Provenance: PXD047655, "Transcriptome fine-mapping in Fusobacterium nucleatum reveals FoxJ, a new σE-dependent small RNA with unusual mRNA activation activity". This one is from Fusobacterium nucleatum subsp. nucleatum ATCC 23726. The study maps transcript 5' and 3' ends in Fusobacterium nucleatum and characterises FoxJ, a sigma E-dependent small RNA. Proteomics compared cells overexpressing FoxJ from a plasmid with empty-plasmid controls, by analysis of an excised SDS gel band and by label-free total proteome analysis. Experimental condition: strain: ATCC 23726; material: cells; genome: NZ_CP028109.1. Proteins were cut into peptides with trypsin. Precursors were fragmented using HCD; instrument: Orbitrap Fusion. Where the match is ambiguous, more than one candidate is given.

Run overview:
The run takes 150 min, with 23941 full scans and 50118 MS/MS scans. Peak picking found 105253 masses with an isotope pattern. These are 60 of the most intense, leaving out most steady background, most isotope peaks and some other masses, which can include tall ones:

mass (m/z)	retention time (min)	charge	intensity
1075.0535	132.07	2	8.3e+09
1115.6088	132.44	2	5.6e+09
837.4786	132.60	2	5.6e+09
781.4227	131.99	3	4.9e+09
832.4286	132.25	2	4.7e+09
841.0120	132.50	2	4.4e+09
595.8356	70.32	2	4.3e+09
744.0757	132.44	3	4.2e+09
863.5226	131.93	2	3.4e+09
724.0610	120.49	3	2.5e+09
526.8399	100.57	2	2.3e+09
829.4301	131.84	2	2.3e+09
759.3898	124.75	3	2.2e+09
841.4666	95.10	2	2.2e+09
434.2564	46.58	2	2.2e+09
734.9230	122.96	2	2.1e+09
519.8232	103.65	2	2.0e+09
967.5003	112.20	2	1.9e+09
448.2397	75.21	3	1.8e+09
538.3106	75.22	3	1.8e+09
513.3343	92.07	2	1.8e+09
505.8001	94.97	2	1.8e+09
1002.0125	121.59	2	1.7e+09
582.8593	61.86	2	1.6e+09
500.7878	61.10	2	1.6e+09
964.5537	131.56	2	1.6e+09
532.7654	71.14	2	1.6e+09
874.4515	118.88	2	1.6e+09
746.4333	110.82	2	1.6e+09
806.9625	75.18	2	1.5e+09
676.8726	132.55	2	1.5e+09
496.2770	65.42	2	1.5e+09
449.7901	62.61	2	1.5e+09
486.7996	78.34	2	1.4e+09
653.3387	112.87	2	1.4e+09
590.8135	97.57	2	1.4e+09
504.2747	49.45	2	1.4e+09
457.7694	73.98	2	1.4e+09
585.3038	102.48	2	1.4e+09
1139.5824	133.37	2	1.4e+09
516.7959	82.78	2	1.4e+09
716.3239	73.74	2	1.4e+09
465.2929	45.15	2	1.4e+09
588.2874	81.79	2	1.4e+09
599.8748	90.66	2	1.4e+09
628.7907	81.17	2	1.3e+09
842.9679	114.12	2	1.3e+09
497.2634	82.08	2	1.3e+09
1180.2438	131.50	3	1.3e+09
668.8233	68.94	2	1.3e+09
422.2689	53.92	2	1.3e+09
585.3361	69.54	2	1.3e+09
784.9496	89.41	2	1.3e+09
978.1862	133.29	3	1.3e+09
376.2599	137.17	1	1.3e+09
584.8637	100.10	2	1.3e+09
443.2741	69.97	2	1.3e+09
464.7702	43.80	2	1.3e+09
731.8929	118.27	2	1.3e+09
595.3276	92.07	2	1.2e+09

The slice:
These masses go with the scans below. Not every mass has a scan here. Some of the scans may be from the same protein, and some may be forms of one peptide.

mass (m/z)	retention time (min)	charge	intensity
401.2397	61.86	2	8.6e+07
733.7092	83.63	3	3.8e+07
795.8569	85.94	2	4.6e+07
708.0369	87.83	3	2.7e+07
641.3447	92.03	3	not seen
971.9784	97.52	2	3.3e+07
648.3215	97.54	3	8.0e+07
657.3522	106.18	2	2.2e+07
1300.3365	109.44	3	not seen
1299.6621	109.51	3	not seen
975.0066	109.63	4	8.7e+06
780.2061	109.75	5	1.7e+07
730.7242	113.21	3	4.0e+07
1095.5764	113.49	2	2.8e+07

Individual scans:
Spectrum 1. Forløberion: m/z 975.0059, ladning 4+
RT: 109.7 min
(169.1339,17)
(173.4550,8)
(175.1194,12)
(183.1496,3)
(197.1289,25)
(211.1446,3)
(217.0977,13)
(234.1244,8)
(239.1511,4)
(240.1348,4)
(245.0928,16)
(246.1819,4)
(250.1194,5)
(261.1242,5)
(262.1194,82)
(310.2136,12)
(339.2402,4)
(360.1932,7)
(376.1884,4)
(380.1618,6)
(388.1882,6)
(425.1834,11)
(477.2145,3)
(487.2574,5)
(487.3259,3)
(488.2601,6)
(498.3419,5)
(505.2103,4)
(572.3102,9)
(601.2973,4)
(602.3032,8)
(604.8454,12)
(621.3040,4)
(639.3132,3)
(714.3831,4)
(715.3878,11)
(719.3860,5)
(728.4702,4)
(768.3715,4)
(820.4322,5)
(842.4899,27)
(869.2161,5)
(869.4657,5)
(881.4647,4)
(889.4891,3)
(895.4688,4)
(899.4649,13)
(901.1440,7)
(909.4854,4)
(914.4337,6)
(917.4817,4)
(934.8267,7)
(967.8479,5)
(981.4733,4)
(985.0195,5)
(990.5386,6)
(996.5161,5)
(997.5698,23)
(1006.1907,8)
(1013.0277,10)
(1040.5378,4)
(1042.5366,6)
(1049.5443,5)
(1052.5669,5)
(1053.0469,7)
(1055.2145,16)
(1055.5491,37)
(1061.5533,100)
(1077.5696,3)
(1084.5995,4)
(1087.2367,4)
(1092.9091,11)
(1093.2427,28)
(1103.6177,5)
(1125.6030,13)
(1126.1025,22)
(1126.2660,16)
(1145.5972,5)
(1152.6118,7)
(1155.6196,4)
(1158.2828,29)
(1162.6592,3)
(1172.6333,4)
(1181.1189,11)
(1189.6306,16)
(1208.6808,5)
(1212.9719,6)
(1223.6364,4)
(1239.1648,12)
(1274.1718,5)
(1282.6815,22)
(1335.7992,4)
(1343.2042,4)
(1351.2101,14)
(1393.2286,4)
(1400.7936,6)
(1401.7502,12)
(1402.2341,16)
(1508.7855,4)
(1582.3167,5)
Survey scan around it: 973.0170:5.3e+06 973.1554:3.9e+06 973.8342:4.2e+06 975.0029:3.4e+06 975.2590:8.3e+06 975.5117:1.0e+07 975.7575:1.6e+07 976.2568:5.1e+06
First choice: FNYPVIFDVTHSVQKPGGLGTATSGDREYVYPLLR (high)
Protein: 2-dehydro-3-deoxyphosphooctonate aldolase (kdsA, Q8RE91)
Annotation: 1061.5533 is y20²⁺, 262.1194 is b2, 1055.5491 is y29³⁺ 13C, 1158.2828 is y32³⁺, 1093.2427 is y30³⁺ 13C, 197.1289 is PV internal, 1282.6815 is y24²⁺, 1126.1025 is y21²⁺ 13C, 169.1339 is PV-CO internal, 1055.2145 is y29³⁺, 1189.6306 is y22²⁺, 245.0928 is b2-NH3, 1351.2101 is y25²⁺, 899.4649 is y16²⁺, 1125.6030 is y21²⁺, 310.2136 is PVI internal, 604.8454 is y9²⁺, 175.1194 is y1, 1239.1648 is y23²⁺, 425.1834 is b3, 1181.1189 is y22-NH3²⁺, 1092.9091 is y30³⁺, 1013.0277 is y19²⁺, 572.3102 is PVIFD internal, 234.1244 is a2, 1006.1907 is y28³⁺, 1053.0469 is y20-NH3²⁺, 901.1440 is y25³⁺, 360.1932 is YPV internal, 934.8267 is y26³⁺, 967.8479 is y27³⁺, 261.1242 is YP internal, 1274.1718 is y24-NH3²⁺, 1208.6808 is y9, 498.3419 is y4, 820.4322 is y14²⁺, 1582.3167 is y29²⁺, 881.4647 is b7, 621.3040 is b5, 505.2103 is b4-NH3, 1393.2286 is y26-NH3²⁺, 1508.7855 is y28²⁺, 376.1884 is IFD internal, 211.1446 is PL internal, 183.1496 is PL-CO internal

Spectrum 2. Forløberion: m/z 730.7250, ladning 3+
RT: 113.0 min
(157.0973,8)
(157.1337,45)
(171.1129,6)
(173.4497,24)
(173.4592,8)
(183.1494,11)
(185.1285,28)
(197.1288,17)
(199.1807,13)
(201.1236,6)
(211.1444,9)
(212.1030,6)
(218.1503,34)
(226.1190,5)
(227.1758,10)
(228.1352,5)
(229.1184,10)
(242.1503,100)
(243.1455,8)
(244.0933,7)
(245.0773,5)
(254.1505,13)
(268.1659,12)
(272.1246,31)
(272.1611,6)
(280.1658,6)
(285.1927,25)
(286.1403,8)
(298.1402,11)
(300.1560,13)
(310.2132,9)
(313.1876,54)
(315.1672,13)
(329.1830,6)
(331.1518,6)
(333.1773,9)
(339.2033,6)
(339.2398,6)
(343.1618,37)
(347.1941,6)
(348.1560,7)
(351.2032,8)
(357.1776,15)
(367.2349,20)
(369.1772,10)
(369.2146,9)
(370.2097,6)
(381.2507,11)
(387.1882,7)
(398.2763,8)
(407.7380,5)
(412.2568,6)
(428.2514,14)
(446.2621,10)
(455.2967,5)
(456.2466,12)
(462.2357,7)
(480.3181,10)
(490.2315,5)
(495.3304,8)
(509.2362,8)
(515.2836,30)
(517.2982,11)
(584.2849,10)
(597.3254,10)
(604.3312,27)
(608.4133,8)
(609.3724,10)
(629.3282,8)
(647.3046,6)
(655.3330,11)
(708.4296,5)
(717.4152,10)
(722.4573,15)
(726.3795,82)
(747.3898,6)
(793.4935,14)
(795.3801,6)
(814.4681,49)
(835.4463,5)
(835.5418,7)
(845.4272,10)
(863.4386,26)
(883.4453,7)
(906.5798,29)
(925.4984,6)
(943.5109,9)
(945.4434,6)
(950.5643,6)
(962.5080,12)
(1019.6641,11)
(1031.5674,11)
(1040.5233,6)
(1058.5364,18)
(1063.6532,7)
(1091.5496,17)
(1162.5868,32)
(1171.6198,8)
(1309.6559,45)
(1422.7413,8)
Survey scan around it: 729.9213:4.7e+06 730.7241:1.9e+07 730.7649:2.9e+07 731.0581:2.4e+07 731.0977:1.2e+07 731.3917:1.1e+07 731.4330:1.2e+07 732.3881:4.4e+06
First choice: AGLAIGVDAIFAEVHPNPAEAK (high)
Protein: 2-dehydro-3-deoxyphosphooctonate aldolase (kdsA, Q8RE91)
Annotation: 242.1503 is b3, 726.3795 is y7, 313.1876 is b4, 1309.6559 is y12, 343.1618 is GVDA internal, 218.1503 is y2, 1162.5868 is y11, 272.1246 is GVD internal, 515.2836 is y5, 863.4386 is y8, 285.1927 is a4, 1091.5496 is y10, 300.1560 is DAI internal, 315.1672 is y6²⁺, 962.5080 is y9, 298.1402 is PAE internal, 655.3330 is y12²⁺, 369.1772 is PAEA internal, 845.4272 is y8-H2O, 629.3282 is y6, 1422.7413 is y13, 286.1403 is VDA internal, 509.2362 is PNPAE internal, 348.1560 is FAE internal, 747.3898 is y14²⁺, 329.1830 is y3-H2O, 201.1236 is y2-NH3, 347.1941 is y3

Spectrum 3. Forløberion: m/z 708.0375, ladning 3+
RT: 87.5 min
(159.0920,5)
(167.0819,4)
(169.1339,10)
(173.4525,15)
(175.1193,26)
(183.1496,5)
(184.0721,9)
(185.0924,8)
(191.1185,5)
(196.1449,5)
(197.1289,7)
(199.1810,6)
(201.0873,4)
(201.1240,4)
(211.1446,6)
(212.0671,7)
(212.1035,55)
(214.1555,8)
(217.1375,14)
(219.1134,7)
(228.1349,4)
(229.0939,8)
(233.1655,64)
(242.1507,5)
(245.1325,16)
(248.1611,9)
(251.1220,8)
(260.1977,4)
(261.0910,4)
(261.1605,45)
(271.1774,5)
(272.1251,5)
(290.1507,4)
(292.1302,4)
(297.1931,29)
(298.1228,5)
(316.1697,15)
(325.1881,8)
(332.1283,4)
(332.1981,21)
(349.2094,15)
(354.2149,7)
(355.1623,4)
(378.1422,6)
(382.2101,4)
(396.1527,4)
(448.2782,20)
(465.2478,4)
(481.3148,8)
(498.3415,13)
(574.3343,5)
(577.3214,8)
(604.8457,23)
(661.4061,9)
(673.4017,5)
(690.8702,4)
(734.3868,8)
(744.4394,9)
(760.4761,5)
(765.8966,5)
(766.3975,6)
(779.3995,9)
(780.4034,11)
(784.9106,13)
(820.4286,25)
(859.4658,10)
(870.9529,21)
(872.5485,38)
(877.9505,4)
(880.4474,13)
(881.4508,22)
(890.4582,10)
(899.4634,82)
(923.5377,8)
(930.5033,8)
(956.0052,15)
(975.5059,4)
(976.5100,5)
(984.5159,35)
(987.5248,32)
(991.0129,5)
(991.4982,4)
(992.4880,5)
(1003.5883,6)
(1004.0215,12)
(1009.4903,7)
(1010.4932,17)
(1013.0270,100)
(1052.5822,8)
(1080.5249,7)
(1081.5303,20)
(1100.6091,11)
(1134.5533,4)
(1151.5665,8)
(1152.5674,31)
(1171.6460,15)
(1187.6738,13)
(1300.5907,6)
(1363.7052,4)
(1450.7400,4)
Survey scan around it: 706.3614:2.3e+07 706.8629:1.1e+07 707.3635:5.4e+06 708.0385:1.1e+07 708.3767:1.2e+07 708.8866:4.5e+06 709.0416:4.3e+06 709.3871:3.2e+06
Against scan 1, this peptide measures about 1774.90 Da lighter. Recurring here: scan 1's y1, y4, y9²⁺, y14²⁺, y16²⁺ and y19²⁺.
First choice: PGGLGTATSGDREYVYPLLR (high)
Protein: 2-dehydro-3-deoxyphosphooctonate aldolase (kdsA, Q8RE91)
Annotation: 1013.0270 is y19²⁺, 899.4634 is y16²⁺, 212.1035 is b3, 984.5159 is y18²⁺, 297.1931 is a4, 175.1193 is y1, 820.4286 is y14²⁺, 604.8457 is y9²⁺, 870.9529 is y15²⁺, 956.0052 is y17²⁺, 784.9106 is y13²⁺, 498.3415 is y4, 1004.0215 is y19-H2O²⁺, 890.4582 is y16-H2O²⁺, 661.4061 is y5, 923.5377 is y7, 734.3868 is y12²⁺, 1052.5822 is y8, 325.1881 is b4, 481.3148 is y4-NH3, 354.2149 is a5, 271.1774 is y2-NH3, 760.4761 is y6, 975.5059 is y18-H2O²⁺, 1363.7052 is y11-NH3, 690.8702 is y11²⁺, 228.1349 is GGL internal, 465.2478 is b6-H2O, 1450.7400 is y12-NH3, 382.2101 is b5

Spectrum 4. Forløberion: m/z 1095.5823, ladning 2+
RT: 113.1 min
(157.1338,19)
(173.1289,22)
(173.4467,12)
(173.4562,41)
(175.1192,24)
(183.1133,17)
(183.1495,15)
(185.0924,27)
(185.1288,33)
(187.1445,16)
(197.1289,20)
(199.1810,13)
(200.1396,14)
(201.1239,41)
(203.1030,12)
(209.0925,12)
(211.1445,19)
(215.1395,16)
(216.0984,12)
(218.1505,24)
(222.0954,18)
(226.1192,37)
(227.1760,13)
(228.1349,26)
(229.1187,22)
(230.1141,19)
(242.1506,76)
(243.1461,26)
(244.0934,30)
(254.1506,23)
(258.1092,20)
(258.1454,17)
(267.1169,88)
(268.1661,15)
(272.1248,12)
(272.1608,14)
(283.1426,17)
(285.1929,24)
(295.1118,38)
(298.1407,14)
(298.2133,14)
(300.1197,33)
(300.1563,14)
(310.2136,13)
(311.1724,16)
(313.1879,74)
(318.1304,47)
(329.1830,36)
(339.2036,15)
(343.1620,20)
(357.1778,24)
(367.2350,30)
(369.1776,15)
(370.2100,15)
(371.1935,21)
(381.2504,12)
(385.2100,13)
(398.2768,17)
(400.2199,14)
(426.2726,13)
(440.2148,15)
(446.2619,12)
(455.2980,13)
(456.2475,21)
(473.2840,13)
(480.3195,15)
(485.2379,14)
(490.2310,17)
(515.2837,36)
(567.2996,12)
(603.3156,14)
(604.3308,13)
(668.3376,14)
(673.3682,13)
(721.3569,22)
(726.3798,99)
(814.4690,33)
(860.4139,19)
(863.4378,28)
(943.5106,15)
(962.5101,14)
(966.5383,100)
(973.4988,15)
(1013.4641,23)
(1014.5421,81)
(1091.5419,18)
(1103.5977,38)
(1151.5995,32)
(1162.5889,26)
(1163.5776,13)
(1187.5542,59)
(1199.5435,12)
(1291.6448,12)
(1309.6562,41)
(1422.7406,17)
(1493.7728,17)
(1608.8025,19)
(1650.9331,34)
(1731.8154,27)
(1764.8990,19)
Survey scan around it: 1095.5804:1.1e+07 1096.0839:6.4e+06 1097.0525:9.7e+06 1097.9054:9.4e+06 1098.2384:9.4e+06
Same neutral mass as scan 2, in a different charge state and at about the same time. The peaks in common include that scan's y5, y7, y8, y9, y10, y11, y12 and y13.
First choice: AGLAIGVDAIFAEVHPNPAEAK (high)
Protein: 2-dehydro-3-deoxyphosphooctonate aldolase (kdsA, Q8RE91)
Annotation: 726.3798 is y7, 242.1506 is b3, 313.1879 is b4, 1309.6562 is y12, 201.1239 is y2-NH3, 515.2837 is y5, 329.1830 is y3-H2O, 863.4378 is y8, 1162.5889 is y11, 218.1505 is y2, 285.1929 is a4, 343.1620 is GVDA internal, 1764.8990 is y17, 1608.8025 is y15, 1091.5419 is y10, 1493.7728 is y14, 283.1426 is NPA internal, 1422.7406 is y13, 398.2768 is a5, 369.1776 is PAEA internal, 298.2133 is LAI internal, 962.5101 is y9, 298.1407 is PAE internal, 300.1563 is DAI internal, 200.1396 is y2-H2O, 400.2199 is y4-H2O, 385.2100 is IGVD internal, 426.2726 is b5, 1291.6448 is y12-H2O, 272.1248 is GVD internal

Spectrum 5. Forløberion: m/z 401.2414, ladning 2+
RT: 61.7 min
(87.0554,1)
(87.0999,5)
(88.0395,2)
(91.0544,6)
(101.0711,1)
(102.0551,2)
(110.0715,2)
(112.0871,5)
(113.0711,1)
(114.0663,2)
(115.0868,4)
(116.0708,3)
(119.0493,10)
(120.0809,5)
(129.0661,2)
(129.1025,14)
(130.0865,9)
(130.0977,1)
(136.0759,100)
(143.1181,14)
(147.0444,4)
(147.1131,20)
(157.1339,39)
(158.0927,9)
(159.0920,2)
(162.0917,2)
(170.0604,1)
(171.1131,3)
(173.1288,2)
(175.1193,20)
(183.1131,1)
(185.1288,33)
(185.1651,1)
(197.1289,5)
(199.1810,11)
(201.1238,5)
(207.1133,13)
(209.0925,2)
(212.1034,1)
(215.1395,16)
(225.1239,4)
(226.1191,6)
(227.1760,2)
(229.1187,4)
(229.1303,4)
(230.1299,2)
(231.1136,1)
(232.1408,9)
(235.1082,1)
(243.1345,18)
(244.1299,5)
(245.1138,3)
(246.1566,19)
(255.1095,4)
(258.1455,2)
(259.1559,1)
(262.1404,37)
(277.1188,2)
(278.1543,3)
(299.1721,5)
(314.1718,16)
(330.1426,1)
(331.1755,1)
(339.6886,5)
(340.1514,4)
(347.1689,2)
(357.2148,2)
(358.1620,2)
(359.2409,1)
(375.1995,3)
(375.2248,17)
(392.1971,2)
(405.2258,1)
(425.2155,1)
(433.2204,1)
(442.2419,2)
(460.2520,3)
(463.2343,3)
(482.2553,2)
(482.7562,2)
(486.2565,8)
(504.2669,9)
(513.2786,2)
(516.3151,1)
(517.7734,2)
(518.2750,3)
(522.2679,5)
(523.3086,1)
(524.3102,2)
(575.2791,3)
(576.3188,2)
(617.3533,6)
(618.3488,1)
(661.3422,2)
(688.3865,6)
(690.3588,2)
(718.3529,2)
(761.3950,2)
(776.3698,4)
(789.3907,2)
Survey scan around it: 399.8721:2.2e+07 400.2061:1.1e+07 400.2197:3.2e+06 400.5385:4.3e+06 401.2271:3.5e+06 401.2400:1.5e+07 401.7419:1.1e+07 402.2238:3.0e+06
First choice: IAIEIDK (high)
Protein: 2-dehydro-3-deoxyphosphooctonate aldolase (kdsA, Q8RE91)
Annotation: 157.1339 is a2, 262.1404 is y2, 185.1288 is b2, 147.1131 is y1, 375.2248 is y3, 314.1718 is AIE internal, 129.1025 is y1-H2O, 130.0865 is y1-NH3, 504.2669 is y4, 486.2565 is y4-H2O, 617.3533 is y5, 688.3865 is y6, 244.1299 is y2-H2O, 340.1514 is EID-H2O internal, 245.1138 is y2-NH3, 102.0551 is Imm-E, 88.0395 is Imm-D, 357.2148 is y3-H2O, 358.1620 is EID internal

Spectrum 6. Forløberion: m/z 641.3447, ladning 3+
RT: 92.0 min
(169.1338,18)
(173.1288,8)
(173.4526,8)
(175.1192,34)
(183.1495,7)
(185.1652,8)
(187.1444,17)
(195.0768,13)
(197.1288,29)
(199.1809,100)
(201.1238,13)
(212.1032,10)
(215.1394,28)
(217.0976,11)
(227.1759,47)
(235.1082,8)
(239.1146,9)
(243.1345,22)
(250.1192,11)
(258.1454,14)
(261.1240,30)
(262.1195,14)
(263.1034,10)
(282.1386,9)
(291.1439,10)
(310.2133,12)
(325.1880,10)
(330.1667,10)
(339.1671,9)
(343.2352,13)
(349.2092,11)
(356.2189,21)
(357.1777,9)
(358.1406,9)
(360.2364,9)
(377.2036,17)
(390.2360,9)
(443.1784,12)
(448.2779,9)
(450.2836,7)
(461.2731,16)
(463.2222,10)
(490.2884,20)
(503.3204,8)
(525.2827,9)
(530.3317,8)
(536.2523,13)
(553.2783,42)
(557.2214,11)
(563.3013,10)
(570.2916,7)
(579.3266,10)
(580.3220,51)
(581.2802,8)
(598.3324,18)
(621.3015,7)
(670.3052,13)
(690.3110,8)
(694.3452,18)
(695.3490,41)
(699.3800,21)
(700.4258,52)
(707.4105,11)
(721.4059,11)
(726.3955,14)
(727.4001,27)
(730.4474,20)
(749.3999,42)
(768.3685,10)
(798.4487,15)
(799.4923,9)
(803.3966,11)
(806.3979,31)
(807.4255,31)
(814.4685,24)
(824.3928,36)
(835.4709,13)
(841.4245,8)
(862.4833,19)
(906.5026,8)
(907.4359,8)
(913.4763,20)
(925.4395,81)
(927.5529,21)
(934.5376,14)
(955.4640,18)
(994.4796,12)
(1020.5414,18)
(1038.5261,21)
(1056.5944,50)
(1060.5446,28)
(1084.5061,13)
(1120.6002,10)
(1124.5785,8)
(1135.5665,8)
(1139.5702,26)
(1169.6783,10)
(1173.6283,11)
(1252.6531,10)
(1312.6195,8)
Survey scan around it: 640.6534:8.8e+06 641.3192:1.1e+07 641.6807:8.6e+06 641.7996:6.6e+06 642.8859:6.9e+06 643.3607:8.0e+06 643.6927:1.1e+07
First choice: KFNYPVIFDVTHSVQK (high)
Protein: 2-dehydro-3-deoxyphosphooctonate aldolase (kdsA, Q8RE91)
Annotation: 580.3220 is y5-H2O, 553.2783 is b4, 749.3999 is b6, 1060.5446 is y9, 699.3800 is y6, 913.4763 is y8, 862.4833 is b7, 598.3324 is y5, 461.2731 is y4, 798.4487 is y7, 258.1454 is y2-NH3, 536.2523 is b4-NH3, 1173.6283 is y10, 721.4059 is a6, 525.2827 is a4, 1124.5785 is b9

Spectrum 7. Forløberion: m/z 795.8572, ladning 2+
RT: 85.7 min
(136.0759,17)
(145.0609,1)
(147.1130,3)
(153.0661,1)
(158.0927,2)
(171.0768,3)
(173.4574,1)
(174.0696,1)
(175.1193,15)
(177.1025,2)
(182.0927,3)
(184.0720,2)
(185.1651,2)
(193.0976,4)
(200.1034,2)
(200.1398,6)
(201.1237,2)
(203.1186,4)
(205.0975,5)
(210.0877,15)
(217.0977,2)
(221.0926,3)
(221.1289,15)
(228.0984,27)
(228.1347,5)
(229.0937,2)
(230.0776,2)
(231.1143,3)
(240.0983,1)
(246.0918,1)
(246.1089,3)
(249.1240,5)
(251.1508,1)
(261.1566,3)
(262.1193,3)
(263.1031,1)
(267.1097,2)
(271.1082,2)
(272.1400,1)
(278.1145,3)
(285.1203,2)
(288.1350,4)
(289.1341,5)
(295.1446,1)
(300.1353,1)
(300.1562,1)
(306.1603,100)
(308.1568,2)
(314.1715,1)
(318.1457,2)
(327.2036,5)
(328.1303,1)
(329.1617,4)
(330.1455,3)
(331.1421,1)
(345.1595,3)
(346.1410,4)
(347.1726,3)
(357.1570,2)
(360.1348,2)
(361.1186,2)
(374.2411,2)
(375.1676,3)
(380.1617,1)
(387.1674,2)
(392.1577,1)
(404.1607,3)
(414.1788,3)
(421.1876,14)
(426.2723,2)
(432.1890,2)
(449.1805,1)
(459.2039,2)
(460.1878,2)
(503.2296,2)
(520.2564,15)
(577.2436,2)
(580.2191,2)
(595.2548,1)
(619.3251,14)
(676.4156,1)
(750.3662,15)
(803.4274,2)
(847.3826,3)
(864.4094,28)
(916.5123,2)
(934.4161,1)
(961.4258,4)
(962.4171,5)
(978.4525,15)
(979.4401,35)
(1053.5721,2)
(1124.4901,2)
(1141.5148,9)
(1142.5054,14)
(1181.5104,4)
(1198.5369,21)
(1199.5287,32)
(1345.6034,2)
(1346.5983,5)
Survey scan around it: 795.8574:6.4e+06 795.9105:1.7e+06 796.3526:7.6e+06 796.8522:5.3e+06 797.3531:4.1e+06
First choice: GSTFGYNNMVVDMR (high)
Protein: 2-dehydro-3-deoxyphosphooctonate aldolase (kdsA, Q8RE91)
Annotation: 306.1603 is y2, 864.4094 is y7, 228.0984 is b3-H2O, 1198.5369 is y10, 136.0759 is Imm-Y, 520.2564 is y4, 978.4525 is y8, 750.3662 is y6, 221.1289 is TF-CO internal, 175.1193 is y1, 619.3251 is y5, 421.1876 is y3, 1141.5148 is y9, 249.1240 is TF internal, 289.1341 is y2-NH3, 205.0975 is FG internal, 193.0976 is GY-CO internal, 961.4258 is y8-NH3, 1181.5104 is y10-NH3, 246.1089 is b3, 404.1607 is y3-NH3, 375.1676 is b4-H2O, 847.3826 is y7-NH3, 231.1143 is TF-H2O internal, 345.1595 is NMV internal, 221.0926 is GY internal, 278.1145 is YN internal, 1345.6034 is y11, 503.2296 is y4-NH3, 177.1025 is FG-CO internal, 360.1348 is NNM internal, 432.1890 is b5-H2O, 158.0927 is y1-NH3, 229.0937 is NN internal, 1124.4901 is y9-NH3, 459.2039 is NNMV internal, 595.2548 is b6-H2O, 449.1805 is GYNN internal, 314.1715 is VVD internal, 392.1577 is YNN internal, 246.0918 is NM internal, 145.0609 is b2

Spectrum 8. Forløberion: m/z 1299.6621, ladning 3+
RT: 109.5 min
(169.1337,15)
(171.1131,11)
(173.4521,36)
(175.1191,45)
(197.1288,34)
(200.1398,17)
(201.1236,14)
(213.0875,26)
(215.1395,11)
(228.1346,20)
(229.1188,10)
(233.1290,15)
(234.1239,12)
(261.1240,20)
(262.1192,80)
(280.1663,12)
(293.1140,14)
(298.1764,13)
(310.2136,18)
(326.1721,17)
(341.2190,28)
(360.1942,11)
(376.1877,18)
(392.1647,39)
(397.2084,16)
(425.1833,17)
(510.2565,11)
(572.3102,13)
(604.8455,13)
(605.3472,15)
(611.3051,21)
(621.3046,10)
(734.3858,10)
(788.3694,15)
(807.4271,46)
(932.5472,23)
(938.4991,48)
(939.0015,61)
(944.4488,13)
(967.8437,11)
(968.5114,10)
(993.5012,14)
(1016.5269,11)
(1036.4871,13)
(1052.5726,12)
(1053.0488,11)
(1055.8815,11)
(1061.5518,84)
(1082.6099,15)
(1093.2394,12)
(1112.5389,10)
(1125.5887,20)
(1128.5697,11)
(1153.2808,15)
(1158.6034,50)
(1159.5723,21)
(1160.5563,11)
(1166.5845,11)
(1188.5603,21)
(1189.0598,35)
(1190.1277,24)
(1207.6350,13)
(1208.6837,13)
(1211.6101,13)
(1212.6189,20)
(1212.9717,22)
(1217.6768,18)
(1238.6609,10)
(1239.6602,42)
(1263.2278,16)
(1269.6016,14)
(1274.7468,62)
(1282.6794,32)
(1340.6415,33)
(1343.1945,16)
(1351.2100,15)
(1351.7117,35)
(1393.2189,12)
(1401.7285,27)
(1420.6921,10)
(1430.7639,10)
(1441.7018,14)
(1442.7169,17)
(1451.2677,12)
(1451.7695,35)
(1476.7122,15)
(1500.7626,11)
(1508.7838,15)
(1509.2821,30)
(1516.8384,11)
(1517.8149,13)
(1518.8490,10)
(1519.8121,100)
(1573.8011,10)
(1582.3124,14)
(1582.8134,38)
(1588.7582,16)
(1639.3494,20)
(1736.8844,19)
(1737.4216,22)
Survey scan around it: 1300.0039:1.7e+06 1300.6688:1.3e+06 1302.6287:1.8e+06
Same neutral mass as scan 1, at another charge and at about the same time. Shared peaks include that scan's y9, y9²⁺, y20²⁺, y21²⁺, y24²⁺, y25²⁺, y28²⁺ and y29²⁺.
First choice: FNYPVIFDVTHSVQKPGGLGTATSGDREYVYPLLR (fairly high)
Protein: 2-dehydro-3-deoxyphosphooctonate aldolase (kdsA, Q8RE91)
Annotation: 1061.5518 is y20²⁺, 262.1192 is b2, 175.1191 is y1, 1582.8134 is y29²⁺ 13C, 1351.7117 is y25²⁺ 13C, 1451.7695 is y27²⁺ 13C, 1282.6794 is y24²⁺, 1509.2821 is y28²⁺ 13C, 1401.7285 is y26²⁺, 1125.5887 is y21²⁺, 228.1346 is GGL internal, 376.1877 is IFD internal, 310.2136 is PVI internal, 425.1833 is b3, 1508.7838 is y28²⁺, 1351.2100 is y25²⁺, 605.3472 is y9²⁺ 13C, 1582.3124 is y29²⁺, 572.3102 is PVIFD internal, 1208.6837 is y9, 604.8455 is y9²⁺, 1451.2677 is y27²⁺, 234.1239 is a2, 1052.5726 is y8, 1393.2189 is y26-NH3²⁺, 1053.0488 is y20-NH3²⁺, 360.1942 is YPV internal, 734.3858 is b6, 1573.8011 is y29-NH3²⁺, 621.3046 is b5, 1420.6921 is b12

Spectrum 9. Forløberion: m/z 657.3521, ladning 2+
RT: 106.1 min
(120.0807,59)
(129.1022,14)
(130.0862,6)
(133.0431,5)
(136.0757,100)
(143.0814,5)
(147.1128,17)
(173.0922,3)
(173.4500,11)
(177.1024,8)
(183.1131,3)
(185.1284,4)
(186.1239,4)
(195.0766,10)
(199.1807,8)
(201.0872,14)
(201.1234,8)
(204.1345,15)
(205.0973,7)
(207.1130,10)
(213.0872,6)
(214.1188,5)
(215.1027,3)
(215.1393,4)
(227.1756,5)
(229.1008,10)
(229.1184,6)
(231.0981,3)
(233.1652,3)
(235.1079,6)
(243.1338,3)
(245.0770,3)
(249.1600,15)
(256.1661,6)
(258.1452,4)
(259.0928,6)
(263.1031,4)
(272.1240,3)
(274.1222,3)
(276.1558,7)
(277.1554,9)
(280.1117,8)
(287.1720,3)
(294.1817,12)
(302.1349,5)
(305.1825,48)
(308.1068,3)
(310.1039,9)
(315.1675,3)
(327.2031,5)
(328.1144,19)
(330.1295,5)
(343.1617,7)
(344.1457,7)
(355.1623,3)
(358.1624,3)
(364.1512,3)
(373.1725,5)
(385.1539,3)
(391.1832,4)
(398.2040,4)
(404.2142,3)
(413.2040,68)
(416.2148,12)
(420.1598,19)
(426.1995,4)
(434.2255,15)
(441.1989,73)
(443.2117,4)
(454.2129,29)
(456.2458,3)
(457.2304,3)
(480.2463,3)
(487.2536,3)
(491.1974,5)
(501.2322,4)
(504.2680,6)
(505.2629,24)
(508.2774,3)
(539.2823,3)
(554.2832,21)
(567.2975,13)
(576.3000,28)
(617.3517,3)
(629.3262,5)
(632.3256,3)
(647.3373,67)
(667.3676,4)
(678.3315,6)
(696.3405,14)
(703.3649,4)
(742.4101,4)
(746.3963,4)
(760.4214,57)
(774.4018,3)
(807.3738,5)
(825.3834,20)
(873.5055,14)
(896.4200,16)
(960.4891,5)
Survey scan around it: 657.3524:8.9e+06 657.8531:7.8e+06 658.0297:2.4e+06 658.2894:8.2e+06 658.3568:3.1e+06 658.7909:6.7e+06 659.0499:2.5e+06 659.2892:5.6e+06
First choice: [-17.0265]-QTDLLIAAAETGK (high)
Protein: 2-dehydro-3-deoxyphosphooctonate aldolase (kdsA, Q8RE91)
Annotation: 441.1989 is b4, 413.2040 is a4, 647.3373 is y7, 760.4214 is y8, 305.1825 is y3, 576.3000 is y6, 505.2629 is y5, 554.2832 is b5, 328.1144 is b3, 147.1128 is y1, 434.2255 is y4, 204.1345 is y2, 129.1022 is y1-H2O, 873.5055 is y9, 416.2148 is y4-H2O, 195.0766 is b2-H2O, 310.1039 is b3-H2O, 343.1617 is AAAE internal, 256.1661 is IAA internal, 130.0862 is y1-NH3, 213.0872 is b2, 629.3262 is y7-H2O, 302.1349 is AET internal, 214.1188 is AAA internal, 373.1725 is AAET internal, 327.2031 is IAAA internal, 667.3676 is b6, 186.1239 is y2-H2O, 742.4101 is y8-H2O, 287.1720 is y3-H2O, 315.1675 is y7-H2O²⁺, 487.2536 is y5-H2O, 272.1240 is AAE internal

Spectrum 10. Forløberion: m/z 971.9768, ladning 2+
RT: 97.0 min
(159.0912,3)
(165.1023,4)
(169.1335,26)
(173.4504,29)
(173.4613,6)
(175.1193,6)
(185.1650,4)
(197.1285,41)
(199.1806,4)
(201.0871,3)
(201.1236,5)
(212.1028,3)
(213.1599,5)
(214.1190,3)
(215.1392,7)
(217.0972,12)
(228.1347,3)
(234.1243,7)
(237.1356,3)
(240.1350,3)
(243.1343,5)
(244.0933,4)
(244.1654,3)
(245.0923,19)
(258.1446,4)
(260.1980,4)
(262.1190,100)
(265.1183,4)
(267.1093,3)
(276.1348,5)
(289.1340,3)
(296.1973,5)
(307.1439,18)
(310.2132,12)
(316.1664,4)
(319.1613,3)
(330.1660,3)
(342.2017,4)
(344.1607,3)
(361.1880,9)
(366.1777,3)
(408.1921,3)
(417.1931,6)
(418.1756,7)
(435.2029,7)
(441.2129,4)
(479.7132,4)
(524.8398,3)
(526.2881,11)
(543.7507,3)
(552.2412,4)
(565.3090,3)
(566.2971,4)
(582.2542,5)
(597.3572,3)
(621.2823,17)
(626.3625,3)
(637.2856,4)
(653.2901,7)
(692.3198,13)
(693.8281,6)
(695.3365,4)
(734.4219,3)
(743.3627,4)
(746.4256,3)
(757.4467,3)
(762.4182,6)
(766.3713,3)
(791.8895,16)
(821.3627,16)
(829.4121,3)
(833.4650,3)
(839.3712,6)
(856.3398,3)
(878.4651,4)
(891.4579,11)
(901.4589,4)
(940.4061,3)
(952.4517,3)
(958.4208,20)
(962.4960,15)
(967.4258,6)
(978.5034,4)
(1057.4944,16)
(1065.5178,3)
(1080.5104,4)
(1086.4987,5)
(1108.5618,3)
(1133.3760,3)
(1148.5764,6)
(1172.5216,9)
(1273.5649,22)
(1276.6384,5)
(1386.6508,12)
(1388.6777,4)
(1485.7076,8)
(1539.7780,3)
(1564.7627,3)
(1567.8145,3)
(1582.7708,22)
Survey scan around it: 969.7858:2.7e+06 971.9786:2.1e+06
First choice: FNVPVITDVHEAWQC[+57.0215]K (high)
Protein: 2-dehydro-3-deoxyphosphooctonate aldolase (kdsA, Q8RE91)
Annotation: 262.1190 is b2, 197.1285 is VP internal, 169.1335 is VP-CO internal, 1273.5649 is y10, 1582.7708 is y13, 958.4208 is y7, 245.0923 is b2-NH3, 307.1439 is y2, 621.2823 is y4, 821.3627 is y6, 1057.4944 is y8, 791.8895 is y13²⁺, 692.3198 is y5, 1386.6508 is y11, 310.2132 is PVI internal, 526.2881 is PVITD internal, 1172.5216 is y9, 361.1880 is b3, 1485.7076 is y12, 215.1392 is IT internal, 234.1243 is a2, 435.2029 is y3, 418.1756 is y3-NH3, 417.1931 is y3-H2O, 693.8281 is y11²⁺, 296.1973 is VPV internal, 213.1599 is VI internal, 743.3627 is y12²⁺, 441.2129 is b4-NH3, 637.2856 is y10²⁺, 185.1650 is VI-CO internal, 237.1356 is VH internal, 267.1093 is HE internal, 289.1340 is y2-H2O, 940.4061 is y7-H2O, 344.1607 is b3-NH3, 330.1660 is ITD internal, 201.0871 is EA internal, 1564.7627 is y13-H2O, 214.1190 is NV internal, 159.0912 is Imm-W, 366.1777 is VHE internal

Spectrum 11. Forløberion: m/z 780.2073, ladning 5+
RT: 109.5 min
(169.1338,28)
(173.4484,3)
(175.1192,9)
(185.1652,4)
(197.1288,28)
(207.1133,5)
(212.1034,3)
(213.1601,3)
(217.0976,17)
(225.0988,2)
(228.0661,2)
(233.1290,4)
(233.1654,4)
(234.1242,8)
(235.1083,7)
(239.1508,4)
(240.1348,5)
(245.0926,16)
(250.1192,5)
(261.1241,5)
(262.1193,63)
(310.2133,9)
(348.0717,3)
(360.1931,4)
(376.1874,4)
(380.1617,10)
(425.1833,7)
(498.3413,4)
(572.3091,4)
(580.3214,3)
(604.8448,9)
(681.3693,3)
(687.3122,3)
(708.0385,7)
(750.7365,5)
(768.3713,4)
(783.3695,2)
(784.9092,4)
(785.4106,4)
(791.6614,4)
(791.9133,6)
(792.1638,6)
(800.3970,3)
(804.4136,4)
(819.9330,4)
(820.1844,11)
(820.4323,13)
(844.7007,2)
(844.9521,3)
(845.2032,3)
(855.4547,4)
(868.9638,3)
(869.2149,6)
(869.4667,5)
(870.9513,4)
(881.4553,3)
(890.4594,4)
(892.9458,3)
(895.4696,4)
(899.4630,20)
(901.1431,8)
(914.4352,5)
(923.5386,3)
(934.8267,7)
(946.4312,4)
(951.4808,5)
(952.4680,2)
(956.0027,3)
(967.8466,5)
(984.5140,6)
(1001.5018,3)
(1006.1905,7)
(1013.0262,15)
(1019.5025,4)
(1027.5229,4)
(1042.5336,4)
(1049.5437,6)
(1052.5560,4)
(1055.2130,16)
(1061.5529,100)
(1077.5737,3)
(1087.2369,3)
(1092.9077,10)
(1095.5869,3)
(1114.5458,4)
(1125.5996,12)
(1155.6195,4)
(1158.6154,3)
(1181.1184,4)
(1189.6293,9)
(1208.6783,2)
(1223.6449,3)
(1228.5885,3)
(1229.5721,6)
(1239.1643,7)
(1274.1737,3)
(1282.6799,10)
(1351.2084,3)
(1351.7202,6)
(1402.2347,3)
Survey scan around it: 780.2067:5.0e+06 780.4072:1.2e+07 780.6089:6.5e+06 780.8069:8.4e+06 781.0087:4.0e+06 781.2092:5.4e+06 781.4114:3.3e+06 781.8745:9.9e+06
The same neutral mass as scan 1, at another charge and at about the same time. The peaks in common include scan 1's y24²⁺, y25²⁺, y25³⁺, y26³⁺, y27³⁺, y28³⁺, y29³⁺ and y30³⁺.
First choice: FNYPVIFDVTHSVQKPGGLGTATSGDREYVYPLLR (high)
Protein: 2-dehydro-3-deoxyphosphooctonate aldolase (kdsA, Q8RE91)
Annotation: 1061.5529 is y20²⁺, 262.1193 is b2, 169.1338 is PV-CO internal, 197.1288 is PV internal, 899.4630 is y16²⁺, 1055.2130 is y29³⁺, 245.0926 is b2-NH3, 1013.0262 is y19²⁺, 820.4323 is y14²⁺, 1125.5996 is y21²⁺, 1092.9077 is y30³⁺, 1282.6799 is y24²⁺, 1189.6293 is y22²⁺, 175.1192 is y1, 310.2133 is PVI internal, 604.8448 is y9²⁺, 234.1242 is a2, 901.1431 is y25³⁺, 1006.1905 is y28³⁺, 934.8267 is y26³⁺, 1239.1643 is y23²⁺, 425.1833 is b3, 708.0385 is y20³⁺, 1351.7202 is y25²⁺ 13C, 984.5140 is y18²⁺, 750.7365 is y21³⁺, 967.8466 is y27³⁺, 261.1241 is YP internal, 1052.5560 is y20-H2O²⁺, 572.3091 is PVIFD internal, 185.1652 is VI-CO internal, 1181.1184 is y22-NH3²⁺, 785.4106 is y13²⁺ 13C, 233.1290 is YP-CO internal, 890.4594 is y16-H2O²⁺, 376.1874 is IFD internal, 855.4547 is y24³⁺, 360.1931 is YPV internal, 784.9092 is y13²⁺, 870.9513 is y15²⁺, 498.3413 is y4, 956.0027 is y17²⁺, 212.1034 is PGG internal, 213.1601 is VI internal, 881.4553 is b7, 1351.2084 is y25²⁺, 923.5386 is y7, 1274.1737 is y24-NH3²⁺, 225.0988 is HS internal, 1208.6783 is y9

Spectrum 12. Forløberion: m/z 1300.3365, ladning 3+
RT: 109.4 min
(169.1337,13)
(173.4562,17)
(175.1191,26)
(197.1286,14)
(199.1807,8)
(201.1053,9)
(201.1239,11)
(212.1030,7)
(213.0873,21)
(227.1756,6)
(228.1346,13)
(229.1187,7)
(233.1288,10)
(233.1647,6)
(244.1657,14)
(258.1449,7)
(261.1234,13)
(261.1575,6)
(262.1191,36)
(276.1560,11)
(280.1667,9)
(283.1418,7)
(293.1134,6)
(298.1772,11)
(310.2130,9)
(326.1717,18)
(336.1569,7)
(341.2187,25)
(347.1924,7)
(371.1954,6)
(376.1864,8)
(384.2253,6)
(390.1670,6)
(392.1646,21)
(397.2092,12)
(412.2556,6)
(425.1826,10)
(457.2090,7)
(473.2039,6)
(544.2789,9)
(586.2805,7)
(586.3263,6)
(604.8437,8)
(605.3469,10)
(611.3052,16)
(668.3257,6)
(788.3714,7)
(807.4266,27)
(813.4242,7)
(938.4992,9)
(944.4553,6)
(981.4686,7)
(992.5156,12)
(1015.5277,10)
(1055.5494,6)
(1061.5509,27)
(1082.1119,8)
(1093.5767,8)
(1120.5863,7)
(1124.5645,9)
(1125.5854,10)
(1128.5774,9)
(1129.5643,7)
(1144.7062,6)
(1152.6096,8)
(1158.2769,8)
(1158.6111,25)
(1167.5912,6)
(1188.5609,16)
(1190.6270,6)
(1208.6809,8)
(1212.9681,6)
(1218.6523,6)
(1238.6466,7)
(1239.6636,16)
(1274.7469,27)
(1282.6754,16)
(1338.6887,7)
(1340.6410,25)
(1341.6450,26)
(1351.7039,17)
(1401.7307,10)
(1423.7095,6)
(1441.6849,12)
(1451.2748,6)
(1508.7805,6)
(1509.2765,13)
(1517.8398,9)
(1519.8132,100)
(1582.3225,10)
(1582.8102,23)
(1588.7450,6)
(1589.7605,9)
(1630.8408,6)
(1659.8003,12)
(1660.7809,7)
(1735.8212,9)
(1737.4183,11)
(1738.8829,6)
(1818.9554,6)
First choice: FNYPVIFDVTHSVQKPGGLGTATSGDREYVYPLLR selected as M+2 (low); FNYPVIFDVTHSVQ[+0.9840]KPGGLGTATSGDREYVYPLLR selected as M+1 (very low)
The extra dalton could be deamidation or an isotope peak.
Protein: 2-dehydro-3-deoxyphosphooctonate aldolase (kdsA, Q8RE91)
Annotation for the leading candidate: 262.1191 is b2, 1061.5509 is y20²⁺, 175.1191 is y1, 1158.6111 is y32³⁺ 13C, 1282.6754 is y24²⁺, 1509.2765 is y28²⁺ 13C, 605.3469 is y9²⁺ 13C, 1401.7307 is y26²⁺, 1582.3225 is y29²⁺, 425.1826 is b3, 604.8437 is y9²⁺, 1158.2769 is y32³⁺, 1208.6809 is y9, 1120.5863 is b21-H2O²⁺, 1451.2748 is y27²⁺, 1508.7805 is y28²⁺

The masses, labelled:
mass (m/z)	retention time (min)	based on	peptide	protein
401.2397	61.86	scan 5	IAIEIDK	kdsA
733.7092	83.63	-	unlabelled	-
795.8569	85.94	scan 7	GSTFGYNNMVVDMR	kdsA
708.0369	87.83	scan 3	PGGLGTATSGDREYVYPLLR	kdsA
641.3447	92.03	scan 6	KFNYPVIFDVTHSVQK	kdsA
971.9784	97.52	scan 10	FNVPVITDVHEAWQC[+57.0215]K	kdsA
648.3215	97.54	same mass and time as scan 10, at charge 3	FNVPVITDVHEAWQC[+57.0215]K	kdsA
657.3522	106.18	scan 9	[-17.0265]-QTDLLIAAAETGK	kdsA
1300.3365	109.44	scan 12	FNYPVIFDVTHSVQKPGGLGTATSGDREYVYPLLR selected as M+2 (uncertain)	kdsA
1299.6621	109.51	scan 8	FNYPVIFDVTHSVQKPGGLGTATSGDREYVYPLLR	kdsA
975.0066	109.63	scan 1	FNYPVIFDVTHSVQKPGGLGTATSGDREYVYPLLR	kdsA
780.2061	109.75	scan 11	FNYPVIFDVTHSVQKPGGLGTATSGDREYVYPLLR	kdsA
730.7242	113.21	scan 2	AGLAIGVDAIFAEVHPNPAEAK	kdsA
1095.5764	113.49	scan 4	AGLAIGVDAIFAEVHPNPAEAK	kdsA

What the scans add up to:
- Scans 1, 2, 3, 4, 5, 6, 7, 8, 9, 10, 11 and 12: 8 peptides of 2-dehydro-3-deoxyphosphooctonate aldolase (kdsA, Q8RE91). These scans cover residues 91-106, 124-136, 172-185, 192-249 and 267-273 of its 278 residues.